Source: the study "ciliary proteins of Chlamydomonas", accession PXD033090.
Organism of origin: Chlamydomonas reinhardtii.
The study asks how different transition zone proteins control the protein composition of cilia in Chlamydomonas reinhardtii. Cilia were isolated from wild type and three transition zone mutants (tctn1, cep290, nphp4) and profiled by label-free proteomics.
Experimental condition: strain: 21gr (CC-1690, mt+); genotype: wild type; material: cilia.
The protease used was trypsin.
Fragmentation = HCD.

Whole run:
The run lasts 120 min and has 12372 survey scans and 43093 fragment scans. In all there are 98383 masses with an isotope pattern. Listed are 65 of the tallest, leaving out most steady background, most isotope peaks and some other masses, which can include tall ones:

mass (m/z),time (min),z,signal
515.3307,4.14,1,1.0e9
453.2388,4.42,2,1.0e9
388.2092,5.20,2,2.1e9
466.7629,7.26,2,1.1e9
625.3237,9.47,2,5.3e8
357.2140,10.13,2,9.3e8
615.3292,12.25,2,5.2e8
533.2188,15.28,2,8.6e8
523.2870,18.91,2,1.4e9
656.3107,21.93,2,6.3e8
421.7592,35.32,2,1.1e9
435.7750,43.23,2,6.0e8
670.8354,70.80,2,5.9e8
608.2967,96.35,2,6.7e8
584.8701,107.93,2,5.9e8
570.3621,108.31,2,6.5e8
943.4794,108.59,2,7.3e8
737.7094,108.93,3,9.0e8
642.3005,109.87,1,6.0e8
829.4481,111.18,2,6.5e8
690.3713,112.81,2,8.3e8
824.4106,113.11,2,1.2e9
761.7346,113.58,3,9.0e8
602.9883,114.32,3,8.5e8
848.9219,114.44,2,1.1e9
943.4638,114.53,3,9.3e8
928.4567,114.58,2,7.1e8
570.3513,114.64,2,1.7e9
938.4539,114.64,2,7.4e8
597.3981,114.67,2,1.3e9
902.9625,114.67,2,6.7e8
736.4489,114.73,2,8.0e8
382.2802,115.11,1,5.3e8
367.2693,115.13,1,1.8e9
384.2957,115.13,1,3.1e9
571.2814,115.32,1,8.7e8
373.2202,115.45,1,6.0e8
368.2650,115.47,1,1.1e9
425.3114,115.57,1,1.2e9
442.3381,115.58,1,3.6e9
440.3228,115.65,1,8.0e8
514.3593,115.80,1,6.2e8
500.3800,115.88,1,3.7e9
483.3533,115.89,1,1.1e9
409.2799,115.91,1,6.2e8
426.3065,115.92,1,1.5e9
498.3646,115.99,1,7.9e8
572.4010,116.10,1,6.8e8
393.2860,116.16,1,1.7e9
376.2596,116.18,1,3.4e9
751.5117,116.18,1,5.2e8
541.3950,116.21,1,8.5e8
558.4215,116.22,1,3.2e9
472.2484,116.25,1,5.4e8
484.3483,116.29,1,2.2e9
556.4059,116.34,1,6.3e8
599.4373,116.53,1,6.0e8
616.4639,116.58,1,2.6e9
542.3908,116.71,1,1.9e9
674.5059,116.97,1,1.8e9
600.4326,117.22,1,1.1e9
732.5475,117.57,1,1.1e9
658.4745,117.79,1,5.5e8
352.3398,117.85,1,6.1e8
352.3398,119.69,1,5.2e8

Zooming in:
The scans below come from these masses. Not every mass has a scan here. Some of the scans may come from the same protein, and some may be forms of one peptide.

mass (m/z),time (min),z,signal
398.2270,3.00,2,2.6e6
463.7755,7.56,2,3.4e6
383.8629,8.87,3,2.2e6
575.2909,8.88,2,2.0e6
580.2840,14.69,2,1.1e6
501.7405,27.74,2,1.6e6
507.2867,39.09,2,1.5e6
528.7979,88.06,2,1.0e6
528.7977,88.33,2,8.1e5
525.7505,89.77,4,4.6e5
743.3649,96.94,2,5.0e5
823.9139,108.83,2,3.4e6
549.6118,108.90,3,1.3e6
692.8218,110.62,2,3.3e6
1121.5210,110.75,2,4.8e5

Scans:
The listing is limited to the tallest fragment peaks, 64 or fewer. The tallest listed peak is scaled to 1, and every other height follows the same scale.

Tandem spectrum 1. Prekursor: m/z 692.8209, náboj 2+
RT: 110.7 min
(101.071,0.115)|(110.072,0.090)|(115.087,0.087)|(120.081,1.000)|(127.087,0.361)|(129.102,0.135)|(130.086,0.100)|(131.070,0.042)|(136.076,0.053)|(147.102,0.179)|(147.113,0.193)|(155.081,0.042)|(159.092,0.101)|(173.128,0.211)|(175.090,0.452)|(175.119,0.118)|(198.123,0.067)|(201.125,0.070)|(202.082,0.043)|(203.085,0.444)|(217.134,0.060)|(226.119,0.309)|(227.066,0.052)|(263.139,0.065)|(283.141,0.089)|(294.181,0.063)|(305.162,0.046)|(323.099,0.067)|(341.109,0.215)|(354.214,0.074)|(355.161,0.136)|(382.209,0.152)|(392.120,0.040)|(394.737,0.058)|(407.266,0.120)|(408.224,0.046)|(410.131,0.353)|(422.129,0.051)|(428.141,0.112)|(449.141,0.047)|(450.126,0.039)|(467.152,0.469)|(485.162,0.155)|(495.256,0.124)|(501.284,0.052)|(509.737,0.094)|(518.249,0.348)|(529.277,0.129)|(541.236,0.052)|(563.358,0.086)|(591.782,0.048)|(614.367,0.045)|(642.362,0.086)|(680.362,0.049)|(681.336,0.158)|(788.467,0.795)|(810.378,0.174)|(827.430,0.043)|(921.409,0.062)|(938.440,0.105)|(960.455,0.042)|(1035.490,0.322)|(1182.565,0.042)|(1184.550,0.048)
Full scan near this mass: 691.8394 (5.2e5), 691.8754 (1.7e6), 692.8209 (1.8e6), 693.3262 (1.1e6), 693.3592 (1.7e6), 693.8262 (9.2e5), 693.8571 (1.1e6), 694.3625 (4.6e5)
Ion assignments: 147.113 (y1), 294.181 (y2), 408.224 (y3), 495.256 (y4), 681.336 (y5), 810.378 (y6), 938.440 (y7), 1035.490 (y8), 518.249 (y8 2+), 1182.565 (y9), 591.782 (y9 2+), 203.085 (b2), 129.102 (y1-H2O), 130.086 (y1-NH3), 921.409 (y7-NH3), 509.737 (y8-NH3 2+), 175.090 (a2), 198.123 (internal-PQ-CO), 202.082 (internal-SN), 226.119 (internal-PQ), 355.161 (internal-PQE), 541.236 (internal-PQEW), 101.071 (immonium Q), 120.081 (immonium F), 159.092 (immonium W)
ID: AMFPQEWSNFK (0.99)

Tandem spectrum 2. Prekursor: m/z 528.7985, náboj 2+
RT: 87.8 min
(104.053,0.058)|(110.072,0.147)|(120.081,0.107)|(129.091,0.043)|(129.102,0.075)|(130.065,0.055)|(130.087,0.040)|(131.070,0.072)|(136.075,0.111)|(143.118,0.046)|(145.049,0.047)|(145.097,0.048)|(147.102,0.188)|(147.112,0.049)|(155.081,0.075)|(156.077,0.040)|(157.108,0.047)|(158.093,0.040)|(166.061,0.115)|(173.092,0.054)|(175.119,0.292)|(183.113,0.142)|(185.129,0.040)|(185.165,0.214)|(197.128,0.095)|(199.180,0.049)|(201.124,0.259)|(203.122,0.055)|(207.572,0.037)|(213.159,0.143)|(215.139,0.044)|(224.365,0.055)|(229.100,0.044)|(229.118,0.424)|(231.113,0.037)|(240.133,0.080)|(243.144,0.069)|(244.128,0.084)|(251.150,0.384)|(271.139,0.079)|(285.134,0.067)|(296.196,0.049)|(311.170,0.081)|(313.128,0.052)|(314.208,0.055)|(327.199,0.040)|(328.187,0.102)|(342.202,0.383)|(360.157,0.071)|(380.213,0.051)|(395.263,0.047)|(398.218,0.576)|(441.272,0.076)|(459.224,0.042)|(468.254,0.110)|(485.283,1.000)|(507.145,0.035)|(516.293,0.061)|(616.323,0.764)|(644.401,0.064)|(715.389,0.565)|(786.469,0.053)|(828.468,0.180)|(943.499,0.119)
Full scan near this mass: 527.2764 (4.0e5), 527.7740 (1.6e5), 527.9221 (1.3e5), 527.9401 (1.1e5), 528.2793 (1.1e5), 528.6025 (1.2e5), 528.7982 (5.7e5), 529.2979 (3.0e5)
Ion assignments: 175.119 (y1), 485.283 (y5), 243.144 (y5 2+), 616.323 (y6), 715.389 (y7), 828.468 (y8), 943.499 (y9), 229.118 (b2), 342.202 (b3), 441.272 (b4), 157.108 (y1-H2O), 158.093 (y1-NH3), 468.254 (y5-NH3), 201.124 (a2), 314.208 (a3), 185.165 (internal-IV-CO), 213.159 (internal-IV), 229.100 (internal-MP), 240.133 (internal-PAA), 311.170 (internal-PAAA), 328.187 (internal-DIV), 459.224 (internal-DIVM), 104.053 (immonium M)
ID: LDIVMPAAAR (0.99)

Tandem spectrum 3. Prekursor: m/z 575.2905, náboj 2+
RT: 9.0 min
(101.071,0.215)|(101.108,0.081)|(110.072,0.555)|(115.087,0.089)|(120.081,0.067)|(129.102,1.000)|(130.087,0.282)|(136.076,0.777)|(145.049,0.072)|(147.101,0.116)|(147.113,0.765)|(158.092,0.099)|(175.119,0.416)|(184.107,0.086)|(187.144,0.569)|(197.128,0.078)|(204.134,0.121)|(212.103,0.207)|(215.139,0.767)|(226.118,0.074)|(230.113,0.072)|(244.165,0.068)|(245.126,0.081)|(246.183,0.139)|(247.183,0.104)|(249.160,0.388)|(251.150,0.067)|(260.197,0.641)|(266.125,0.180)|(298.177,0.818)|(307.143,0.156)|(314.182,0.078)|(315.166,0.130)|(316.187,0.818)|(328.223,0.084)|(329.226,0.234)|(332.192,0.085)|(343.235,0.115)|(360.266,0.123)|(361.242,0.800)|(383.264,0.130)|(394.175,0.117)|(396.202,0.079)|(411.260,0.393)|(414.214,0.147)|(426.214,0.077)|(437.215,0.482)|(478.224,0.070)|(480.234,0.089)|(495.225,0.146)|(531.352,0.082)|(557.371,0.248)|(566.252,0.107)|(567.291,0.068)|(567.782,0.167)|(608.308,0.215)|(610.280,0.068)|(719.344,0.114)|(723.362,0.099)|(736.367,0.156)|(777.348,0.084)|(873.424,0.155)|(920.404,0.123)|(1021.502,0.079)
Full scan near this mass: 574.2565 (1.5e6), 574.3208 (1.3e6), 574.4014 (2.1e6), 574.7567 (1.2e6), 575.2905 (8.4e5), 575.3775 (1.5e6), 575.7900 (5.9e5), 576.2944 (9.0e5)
Ion assignments: 147.113 (y1), 307.143 (y2), 394.175 (y3), 495.225 (y4), 608.308 (y5), 736.367 (y6), 873.424 (y7), 437.215 (y7 2+), 414.214 (b3), 129.102 (y1-H2O), 130.087 (y1-NH3), 719.344 (y6-NH3), 396.202 (b3-H2O), 249.160 (a2), 101.071 (immonium Q), 101.108 (immonium K), 110.072 (immonium H), 136.076 (immonium Y)
ID: YIHQLTSC(+57.02)K (0.99)

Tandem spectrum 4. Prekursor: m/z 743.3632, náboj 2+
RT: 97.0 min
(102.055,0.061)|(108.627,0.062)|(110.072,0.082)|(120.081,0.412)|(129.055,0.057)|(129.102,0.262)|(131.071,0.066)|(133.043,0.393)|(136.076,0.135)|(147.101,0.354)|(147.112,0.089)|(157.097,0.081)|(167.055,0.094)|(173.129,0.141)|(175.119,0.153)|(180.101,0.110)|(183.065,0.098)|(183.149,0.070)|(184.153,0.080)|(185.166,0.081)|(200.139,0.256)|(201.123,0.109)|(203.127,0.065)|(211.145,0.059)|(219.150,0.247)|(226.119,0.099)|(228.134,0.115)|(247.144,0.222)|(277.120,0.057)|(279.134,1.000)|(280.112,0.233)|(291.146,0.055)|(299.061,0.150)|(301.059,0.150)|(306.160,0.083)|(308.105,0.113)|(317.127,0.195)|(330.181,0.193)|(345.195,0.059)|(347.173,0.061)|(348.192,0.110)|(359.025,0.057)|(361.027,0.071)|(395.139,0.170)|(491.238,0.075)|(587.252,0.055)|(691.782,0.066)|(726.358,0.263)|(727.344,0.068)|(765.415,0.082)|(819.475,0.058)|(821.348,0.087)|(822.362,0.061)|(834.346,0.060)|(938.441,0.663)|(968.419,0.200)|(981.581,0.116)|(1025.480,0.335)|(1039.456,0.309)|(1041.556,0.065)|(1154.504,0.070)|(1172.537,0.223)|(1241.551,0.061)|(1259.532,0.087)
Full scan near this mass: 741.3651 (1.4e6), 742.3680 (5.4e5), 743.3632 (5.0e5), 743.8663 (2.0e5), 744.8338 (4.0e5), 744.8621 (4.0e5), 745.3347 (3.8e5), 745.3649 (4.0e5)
Ion assignments: 175.119 (y1), 306.160 (y2), 491.238 (y4), 821.348 (y7), 968.419 (y8), 1039.456 (y9), 247.144 (b2), 348.192 (b3), 330.181 (b3-H2O), 219.150 (a2), 317.127 (internal-NAM), 120.081 (immonium F)
ID: FVTVAFSQDNAMR (0.99)

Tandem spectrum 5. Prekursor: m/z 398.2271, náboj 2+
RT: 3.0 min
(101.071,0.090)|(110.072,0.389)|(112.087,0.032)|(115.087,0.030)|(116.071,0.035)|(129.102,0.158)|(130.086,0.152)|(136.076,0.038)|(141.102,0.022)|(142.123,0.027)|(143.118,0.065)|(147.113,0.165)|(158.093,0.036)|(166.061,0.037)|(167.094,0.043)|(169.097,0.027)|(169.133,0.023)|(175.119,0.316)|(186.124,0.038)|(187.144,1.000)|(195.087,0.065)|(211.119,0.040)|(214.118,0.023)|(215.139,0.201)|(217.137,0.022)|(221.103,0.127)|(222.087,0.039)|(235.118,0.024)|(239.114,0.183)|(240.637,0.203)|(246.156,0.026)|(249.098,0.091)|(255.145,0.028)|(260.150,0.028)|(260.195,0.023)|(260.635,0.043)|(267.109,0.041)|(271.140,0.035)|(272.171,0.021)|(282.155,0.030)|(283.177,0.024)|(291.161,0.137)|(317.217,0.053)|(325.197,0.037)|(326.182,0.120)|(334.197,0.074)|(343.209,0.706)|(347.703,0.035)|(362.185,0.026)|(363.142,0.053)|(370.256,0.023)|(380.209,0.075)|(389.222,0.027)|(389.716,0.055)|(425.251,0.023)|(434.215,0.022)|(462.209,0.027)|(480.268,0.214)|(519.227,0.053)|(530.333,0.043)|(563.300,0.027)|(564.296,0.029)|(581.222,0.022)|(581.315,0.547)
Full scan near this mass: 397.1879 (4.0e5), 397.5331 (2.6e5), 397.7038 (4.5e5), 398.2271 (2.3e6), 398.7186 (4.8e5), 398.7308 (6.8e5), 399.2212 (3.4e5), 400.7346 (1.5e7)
Ion assignments: 175.119 (y1), 246.156 (y2), 343.209 (y3), 480.268 (y4), 240.637 (y4 2+), 581.315 (y5), 291.161 (y5 2+), 347.703 (y6 2+), 215.139 (b2), 158.093 (y1-NH3), 325.197 (y3-H2O), 326.182 (y3-NH3), 563.300 (y5-H2O), 282.155 (y5-H2O 2+), 187.144 (a2), 389.222 (precursor-H2O 2+), 389.716 (precursor-NH3 2+), 141.102 (internal-PA-CO), 169.097 (internal-PA), 211.119 (internal-TH-CO), 221.103 (internal-TH-H2O), 235.118 (internal-HP), 239.114 (internal-TH), 110.072 (immonium H), 112.087 (immonium R-NH3)
ID: TLTHPAR (0.99)

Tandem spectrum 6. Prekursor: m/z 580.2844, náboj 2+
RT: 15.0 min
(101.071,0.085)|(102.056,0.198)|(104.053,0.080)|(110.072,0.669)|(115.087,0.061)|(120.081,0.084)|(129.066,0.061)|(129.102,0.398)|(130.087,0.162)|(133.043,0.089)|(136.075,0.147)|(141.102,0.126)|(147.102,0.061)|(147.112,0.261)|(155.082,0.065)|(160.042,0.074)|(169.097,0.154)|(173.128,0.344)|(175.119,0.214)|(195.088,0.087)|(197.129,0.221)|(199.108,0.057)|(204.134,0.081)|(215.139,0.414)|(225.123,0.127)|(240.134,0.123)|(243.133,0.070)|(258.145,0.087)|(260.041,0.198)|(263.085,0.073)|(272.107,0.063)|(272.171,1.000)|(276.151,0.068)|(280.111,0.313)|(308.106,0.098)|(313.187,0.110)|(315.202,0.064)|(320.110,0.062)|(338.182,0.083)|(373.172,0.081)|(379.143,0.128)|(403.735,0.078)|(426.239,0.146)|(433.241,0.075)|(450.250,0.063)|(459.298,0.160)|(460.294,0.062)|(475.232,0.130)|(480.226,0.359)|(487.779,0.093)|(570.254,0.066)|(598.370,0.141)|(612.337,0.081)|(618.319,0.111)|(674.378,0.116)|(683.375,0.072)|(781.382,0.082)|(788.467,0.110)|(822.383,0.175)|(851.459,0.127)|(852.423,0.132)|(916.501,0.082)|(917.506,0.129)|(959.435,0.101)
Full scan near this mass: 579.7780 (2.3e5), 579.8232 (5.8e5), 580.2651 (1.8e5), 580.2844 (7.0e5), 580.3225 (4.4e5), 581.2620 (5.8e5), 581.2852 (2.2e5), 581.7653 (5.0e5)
Ion assignments: 147.112 (y1), 276.151 (y2), 822.383 (y7), 959.435 (y8), 480.226 (y8 2+), 338.182 (b3), 129.102 (y1-H2O), 130.087 (y1-NH3), 258.145 (y2-H2O), 373.172 (y3-NH3), 173.128 (a2), 320.110 (internal-GMM), 102.056 (immonium E), 104.053 (immonium M), 110.072 (immonium H)
ID: TVHGMMLNEK (0.90)

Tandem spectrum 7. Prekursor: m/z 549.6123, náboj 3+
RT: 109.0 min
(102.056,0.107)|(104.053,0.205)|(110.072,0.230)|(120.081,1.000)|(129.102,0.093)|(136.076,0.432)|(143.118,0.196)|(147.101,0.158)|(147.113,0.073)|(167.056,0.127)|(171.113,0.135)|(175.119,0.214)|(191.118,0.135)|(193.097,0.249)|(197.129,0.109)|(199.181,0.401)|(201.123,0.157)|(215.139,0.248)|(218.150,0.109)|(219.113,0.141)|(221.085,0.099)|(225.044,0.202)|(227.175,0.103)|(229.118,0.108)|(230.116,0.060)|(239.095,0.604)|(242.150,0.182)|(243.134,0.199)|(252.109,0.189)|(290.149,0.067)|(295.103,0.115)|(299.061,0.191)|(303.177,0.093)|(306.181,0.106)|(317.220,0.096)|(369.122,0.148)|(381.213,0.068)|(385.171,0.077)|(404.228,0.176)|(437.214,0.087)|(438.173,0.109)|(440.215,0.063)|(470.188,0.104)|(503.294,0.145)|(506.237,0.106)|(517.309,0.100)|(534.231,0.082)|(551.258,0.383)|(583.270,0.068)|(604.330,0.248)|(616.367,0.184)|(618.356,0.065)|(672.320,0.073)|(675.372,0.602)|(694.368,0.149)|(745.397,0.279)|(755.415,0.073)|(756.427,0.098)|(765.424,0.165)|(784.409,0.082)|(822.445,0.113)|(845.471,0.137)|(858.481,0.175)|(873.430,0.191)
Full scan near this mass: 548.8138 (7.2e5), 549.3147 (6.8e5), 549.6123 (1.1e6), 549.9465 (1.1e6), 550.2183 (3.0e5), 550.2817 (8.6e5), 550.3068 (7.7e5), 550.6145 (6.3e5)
Ion assignments: 175.119 (y1), 303.177 (y2), 404.228 (y3), 517.309 (y4), 618.356 (y5), 675.372 (y6), 822.445 (y7), 219.113 (b2), 290.149 (b3), 191.118 (a2), 102.056 (immonium E), 120.081 (immonium F), 136.076 (immonium Y)
ID: FAAATEYAFGTITQR (0.99)

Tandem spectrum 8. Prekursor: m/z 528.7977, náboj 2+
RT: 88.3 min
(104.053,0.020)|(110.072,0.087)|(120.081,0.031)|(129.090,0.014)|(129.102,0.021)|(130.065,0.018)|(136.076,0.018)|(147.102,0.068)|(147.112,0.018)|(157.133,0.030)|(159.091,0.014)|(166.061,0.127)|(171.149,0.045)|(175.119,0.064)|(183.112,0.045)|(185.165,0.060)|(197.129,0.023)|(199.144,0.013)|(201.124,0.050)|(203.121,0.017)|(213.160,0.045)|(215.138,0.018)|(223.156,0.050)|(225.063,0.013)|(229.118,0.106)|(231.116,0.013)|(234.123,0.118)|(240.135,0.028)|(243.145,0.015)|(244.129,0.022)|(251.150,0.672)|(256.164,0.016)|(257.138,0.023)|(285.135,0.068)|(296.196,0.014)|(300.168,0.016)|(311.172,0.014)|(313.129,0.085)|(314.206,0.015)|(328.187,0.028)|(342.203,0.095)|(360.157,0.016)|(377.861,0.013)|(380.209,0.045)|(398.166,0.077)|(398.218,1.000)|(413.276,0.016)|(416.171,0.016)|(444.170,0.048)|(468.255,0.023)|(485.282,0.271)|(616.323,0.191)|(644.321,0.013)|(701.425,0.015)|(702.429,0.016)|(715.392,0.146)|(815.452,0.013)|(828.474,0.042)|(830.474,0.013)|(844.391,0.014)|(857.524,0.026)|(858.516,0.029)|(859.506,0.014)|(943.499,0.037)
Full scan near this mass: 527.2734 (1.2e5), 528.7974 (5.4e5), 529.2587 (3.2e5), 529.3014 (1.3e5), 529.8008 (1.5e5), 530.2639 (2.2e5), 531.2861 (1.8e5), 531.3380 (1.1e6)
The same precursor as scan 2. The peaks in common include scan 2's b3, y1, y5, y5 2+, y6, y7, y8 and y9.
Ion assignments: 175.119 (y1), 485.282 (y5), 243.145 (y5 2+), 616.323 (y6), 715.392 (y7), 828.474 (y8), 943.499 (y9), 229.118 (b2), 342.203 (b3), 300.168 (y3-NH3), 468.255 (y5-NH3), 201.124 (a2), 314.206 (a3), 240.135 (internal-PAA), 311.172 (internal-PAAA), 328.187 (internal-DIV), 104.053 (immonium M)
ID: LDIVMPAAAR (0.99)

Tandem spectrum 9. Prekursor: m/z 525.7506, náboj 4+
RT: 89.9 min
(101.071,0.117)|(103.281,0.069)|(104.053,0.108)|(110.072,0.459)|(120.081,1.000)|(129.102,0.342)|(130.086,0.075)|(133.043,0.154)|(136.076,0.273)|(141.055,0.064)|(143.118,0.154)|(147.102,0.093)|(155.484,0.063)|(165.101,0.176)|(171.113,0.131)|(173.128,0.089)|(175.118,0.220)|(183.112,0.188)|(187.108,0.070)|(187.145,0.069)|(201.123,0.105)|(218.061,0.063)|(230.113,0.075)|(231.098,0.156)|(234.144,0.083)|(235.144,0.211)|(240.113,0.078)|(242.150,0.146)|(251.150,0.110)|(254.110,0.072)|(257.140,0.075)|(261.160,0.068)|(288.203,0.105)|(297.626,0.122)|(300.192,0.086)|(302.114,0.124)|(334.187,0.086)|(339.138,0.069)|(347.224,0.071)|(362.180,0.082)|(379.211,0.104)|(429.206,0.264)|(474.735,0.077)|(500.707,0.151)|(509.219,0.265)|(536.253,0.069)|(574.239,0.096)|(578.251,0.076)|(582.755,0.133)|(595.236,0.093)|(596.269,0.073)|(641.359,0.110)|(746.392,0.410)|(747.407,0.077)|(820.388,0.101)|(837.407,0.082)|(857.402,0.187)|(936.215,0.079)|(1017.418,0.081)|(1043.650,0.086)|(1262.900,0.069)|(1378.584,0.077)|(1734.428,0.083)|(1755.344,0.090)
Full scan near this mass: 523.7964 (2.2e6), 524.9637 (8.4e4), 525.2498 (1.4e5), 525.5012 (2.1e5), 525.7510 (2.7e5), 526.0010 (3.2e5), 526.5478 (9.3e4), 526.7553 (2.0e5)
Ion assignments: 175.118 (y1), 288.203 (y2), 857.402 (y7), 429.206 (y7 2+), 1017.418 (y8), 509.219 (y8 2+), 582.755 (y9 2+), 1378.584 (y11), 242.150 (b2), 379.211 (b3), 837.407 (b7), 500.707 (y8-NH3 2+), 574.239 (y9-NH3 2+), 362.180 (b3-NH3), 820.388 (b7-NH3), 101.071 (a1), 218.061 (internal-C(+57.02)G), 231.098 (internal-TE), 251.150 (internal-LH), 110.072 (immonium H), 120.081 (immonium F), 133.043 (immonium C(cam))
ID: QLHLTEDVFC(+57.02)GC(+57.02)NHTLR (0.99)

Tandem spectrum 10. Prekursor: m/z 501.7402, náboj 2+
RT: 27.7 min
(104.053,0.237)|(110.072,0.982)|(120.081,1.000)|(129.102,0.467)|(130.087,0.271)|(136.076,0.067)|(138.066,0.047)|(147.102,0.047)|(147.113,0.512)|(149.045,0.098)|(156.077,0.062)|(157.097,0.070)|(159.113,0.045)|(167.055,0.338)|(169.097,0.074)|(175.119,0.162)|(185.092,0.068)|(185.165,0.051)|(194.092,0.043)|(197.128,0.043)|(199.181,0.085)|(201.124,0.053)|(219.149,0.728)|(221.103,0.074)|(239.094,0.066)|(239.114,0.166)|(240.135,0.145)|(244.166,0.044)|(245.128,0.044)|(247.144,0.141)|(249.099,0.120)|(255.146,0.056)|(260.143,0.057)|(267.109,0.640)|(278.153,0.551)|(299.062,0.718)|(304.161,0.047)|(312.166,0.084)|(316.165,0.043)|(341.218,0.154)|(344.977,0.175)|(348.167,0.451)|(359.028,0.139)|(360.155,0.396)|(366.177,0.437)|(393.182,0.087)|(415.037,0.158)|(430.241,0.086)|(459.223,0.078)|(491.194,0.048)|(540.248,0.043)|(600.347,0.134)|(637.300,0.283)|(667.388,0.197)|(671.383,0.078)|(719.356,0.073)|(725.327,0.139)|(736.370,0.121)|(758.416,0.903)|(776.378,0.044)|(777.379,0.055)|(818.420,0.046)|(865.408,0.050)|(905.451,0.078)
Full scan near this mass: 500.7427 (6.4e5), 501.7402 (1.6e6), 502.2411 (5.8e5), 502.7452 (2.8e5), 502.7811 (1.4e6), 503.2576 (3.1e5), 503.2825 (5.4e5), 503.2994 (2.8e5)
Ion assignments: 147.113 (y1), 278.153 (y2), 393.182 (y3), 540.248 (y4), 637.300 (y5), 736.370 (y6), 865.408 (y7), 267.109 (b2), 366.177 (b3), 725.327 (b6), 129.102 (y1-H2O), 130.087 (y1-NH3), 260.143 (y2-H2O), 249.099 (b2-H2O), 348.167 (b3-H2O), 239.114 (a2), 197.128 (internal-VP), 245.128 (internal-PF), 360.155 (internal-PFD), 459.223 (internal-VPFD), 491.194 (internal-PFDM), 104.053 (immonium M), 110.072 (immonium H), 120.081 (immonium F)
ID: HEVPFDMK (0.99)

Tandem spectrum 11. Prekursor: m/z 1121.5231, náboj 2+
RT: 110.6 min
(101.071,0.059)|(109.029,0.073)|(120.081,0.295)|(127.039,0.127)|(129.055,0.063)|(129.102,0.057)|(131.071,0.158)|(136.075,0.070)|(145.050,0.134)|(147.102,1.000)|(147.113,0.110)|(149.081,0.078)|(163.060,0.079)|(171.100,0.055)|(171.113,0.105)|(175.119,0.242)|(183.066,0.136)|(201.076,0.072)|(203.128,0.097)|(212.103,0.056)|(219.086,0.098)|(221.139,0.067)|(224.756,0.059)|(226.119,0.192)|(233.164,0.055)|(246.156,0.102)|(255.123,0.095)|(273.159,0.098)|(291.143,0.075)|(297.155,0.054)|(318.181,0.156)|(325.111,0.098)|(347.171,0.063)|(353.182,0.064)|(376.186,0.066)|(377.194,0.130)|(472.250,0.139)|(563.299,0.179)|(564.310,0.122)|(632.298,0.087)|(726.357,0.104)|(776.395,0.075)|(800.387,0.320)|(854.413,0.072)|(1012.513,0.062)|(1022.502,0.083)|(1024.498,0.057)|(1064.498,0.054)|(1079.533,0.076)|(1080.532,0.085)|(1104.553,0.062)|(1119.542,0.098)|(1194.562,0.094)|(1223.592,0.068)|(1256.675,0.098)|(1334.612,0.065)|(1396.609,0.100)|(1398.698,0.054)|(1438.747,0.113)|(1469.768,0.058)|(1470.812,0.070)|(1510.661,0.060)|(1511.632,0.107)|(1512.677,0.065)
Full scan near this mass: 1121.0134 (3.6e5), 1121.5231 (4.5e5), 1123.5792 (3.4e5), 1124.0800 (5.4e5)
Ion assignments: 175.119 (y1), 246.156 (y2), 377.194 (y3), 563.299 (y5), 726.357 (y6), 854.413 (y7), 1022.502 (y9), 1079.533 (y10), 1194.562 (y11), 1396.609 (y13), 1511.632 (y14), 171.113 (b2), 318.181 (b3), 226.119 (internal-GPA), 297.155 (internal-PAQ), 376.186 (internal-FLD), 101.071 (immonium Q), 120.081 (immonium F), 136.075 (immonium Y), 1080.532 (y10 isotope)
ID: VAFLDNADSDN(+0.98)GPAQYSVMAR (0.75) or VAFLDNADSDNGPAQYSVMAR picked at isotope +1 (0.15)

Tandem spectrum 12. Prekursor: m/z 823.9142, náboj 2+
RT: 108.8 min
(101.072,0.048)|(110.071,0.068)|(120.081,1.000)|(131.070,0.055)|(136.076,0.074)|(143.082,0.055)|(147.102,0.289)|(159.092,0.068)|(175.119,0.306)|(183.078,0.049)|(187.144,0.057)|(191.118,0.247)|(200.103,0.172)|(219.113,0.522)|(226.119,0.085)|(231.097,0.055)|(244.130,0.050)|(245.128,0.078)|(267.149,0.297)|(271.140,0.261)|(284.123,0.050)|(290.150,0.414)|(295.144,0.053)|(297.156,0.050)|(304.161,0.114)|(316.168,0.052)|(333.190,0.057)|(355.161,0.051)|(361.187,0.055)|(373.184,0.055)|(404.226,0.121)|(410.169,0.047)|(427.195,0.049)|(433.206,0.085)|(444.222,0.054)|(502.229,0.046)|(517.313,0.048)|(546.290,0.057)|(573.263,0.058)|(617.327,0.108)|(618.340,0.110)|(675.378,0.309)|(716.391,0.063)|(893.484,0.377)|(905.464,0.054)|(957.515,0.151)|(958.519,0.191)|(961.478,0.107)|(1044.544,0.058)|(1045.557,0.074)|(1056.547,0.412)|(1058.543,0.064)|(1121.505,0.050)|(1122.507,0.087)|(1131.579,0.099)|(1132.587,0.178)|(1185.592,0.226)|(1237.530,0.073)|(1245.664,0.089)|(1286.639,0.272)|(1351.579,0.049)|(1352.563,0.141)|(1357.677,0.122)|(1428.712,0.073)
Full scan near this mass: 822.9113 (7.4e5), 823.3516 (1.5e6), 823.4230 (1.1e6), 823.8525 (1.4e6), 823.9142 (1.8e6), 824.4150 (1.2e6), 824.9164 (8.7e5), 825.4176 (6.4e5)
Same neutral mass as scan 7, at another charge and at about the same time. Shared peaks include scan 7's b2, b3, y1, y3, y4 and y6.
Ion assignments: 175.119 (y1), 404.226 (y3), 517.313 (y4), 675.378 (y6), 893.484 (y8), 1056.547 (y9), 1185.592 (y10), 1286.639 (y11), 1357.677 (y12), 1428.712 (y13), 219.113 (b2), 290.150 (b3), 361.187 (b4), 444.222 (b5-H2O), 573.263 (b6-H2O), 191.118 (a2), 333.190 (a4), 143.082 (internal-AA), 226.119 (internal-AAT-H2O), 231.097 (internal-TE), 244.130 (internal-AAT), 101.072 (immonium Q), 120.081 (immonium F), 136.076 (immonium Y)
ID: FAAATEYAFGTITQR (0.99)

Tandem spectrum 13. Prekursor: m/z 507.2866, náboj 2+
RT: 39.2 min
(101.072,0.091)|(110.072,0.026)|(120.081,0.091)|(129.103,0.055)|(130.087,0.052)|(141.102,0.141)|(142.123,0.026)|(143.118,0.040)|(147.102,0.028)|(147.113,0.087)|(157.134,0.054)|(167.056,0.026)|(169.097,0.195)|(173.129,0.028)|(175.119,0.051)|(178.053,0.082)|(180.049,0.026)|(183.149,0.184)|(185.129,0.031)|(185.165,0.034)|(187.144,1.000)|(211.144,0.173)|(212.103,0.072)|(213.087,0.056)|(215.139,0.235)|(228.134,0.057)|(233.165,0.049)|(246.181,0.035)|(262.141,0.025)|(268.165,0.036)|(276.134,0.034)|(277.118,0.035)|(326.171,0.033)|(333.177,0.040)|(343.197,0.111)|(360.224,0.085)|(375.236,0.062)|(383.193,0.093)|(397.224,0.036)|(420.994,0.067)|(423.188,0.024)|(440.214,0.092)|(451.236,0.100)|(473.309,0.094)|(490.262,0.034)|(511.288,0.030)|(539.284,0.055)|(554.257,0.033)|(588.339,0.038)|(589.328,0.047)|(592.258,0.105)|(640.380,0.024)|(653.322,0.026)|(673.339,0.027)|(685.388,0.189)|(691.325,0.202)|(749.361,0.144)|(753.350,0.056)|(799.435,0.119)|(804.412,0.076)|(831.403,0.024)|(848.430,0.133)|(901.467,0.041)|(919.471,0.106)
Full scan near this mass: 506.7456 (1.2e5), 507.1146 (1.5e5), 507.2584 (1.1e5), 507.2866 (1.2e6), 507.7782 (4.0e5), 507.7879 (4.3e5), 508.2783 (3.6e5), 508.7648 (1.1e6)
Ion assignments: 147.113 (y1), 246.181 (y2), 360.224 (y3), 473.309 (y4), 588.339 (y5), 685.388 (y6), 343.197 (y6 2+), 799.435 (y7), 215.139 (b2), 129.103 (y1-H2O), 130.087 (y1-NH3), 187.144 (a2), 326.171 (internal-PDI), 440.214 (internal-LNPD), 539.284 (internal-PDINV)
ID: TLNPDINVK (0.99)

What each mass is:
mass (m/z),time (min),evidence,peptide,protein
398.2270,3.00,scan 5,TLTHPAR,"1,3-beta-glucan synthase (A0A2K3CZX6)"
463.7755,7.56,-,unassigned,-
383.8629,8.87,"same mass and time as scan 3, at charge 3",YIHQLTSC(+57.02)K,"1,3-beta-glucan synthase (A0A2K3CZX6)"
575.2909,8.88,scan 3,YIHQLTSC(+57.02)K,"1,3-beta-glucan synthase (A0A2K3CZX6)"
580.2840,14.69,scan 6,TVHGMMLNEK,"1,3-beta-glucan synthase (A0A2K3CZX6)"
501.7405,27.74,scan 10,HEVPFDMK,"1,3-beta-glucan synthase (A0A2K3CZX6)"
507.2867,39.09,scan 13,TLNPDINVK,"1,3-beta-glucan synthase (A0A2K3CZX6)"
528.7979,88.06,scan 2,LDIVMPAAAR,"1,3-beta-glucan synthase (A0A2K3CZX6)"
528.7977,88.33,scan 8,LDIVMPAAAR,"1,3-beta-glucan synthase (A0A2K3CZX6)"
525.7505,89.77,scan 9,QLHLTEDVFC(+57.02)GC(+57.02)NHTLR,"1,3-beta-glucan synthase (A0A2K3CZX6)"
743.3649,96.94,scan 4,FVTVAFSQDNAMR,"1,3-beta-glucan synthase (A0A2K3CZX6)"
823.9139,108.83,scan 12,FAAATEYAFGTITQR,"1,3-beta-glucan synthase (A0A2K3CZX6)"
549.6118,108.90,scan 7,FAAATEYAFGTITQR,"1,3-beta-glucan synthase (A0A2K3CZX6)"
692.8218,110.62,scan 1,AMFPQEWSNFK,"1,3-beta-glucan synthase (A0A2K3CZX6)"
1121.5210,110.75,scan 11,VAFLDNADSDN(+0.98)GPAQYSVMAR (uncertain),"1,3-beta-glucan synthase (A0A2K3CZX6)"

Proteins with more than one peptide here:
- Scans 1, 2, 3, 4, 5, 6, 7, 8, 9, 10, 11, 12 and 13: 11 peptides of 1,3-beta-glucan synthase (CHLRE_13g574900v5, A0A2K3CZX6). These scans cover residues 2478-2485, 2665-2675, 2680-2688, 2722-2731, 2755-2763, 2803-2823, 2975-2996, 3024-3040, 3359-3368 and 3461-3473 of its 3592 residues.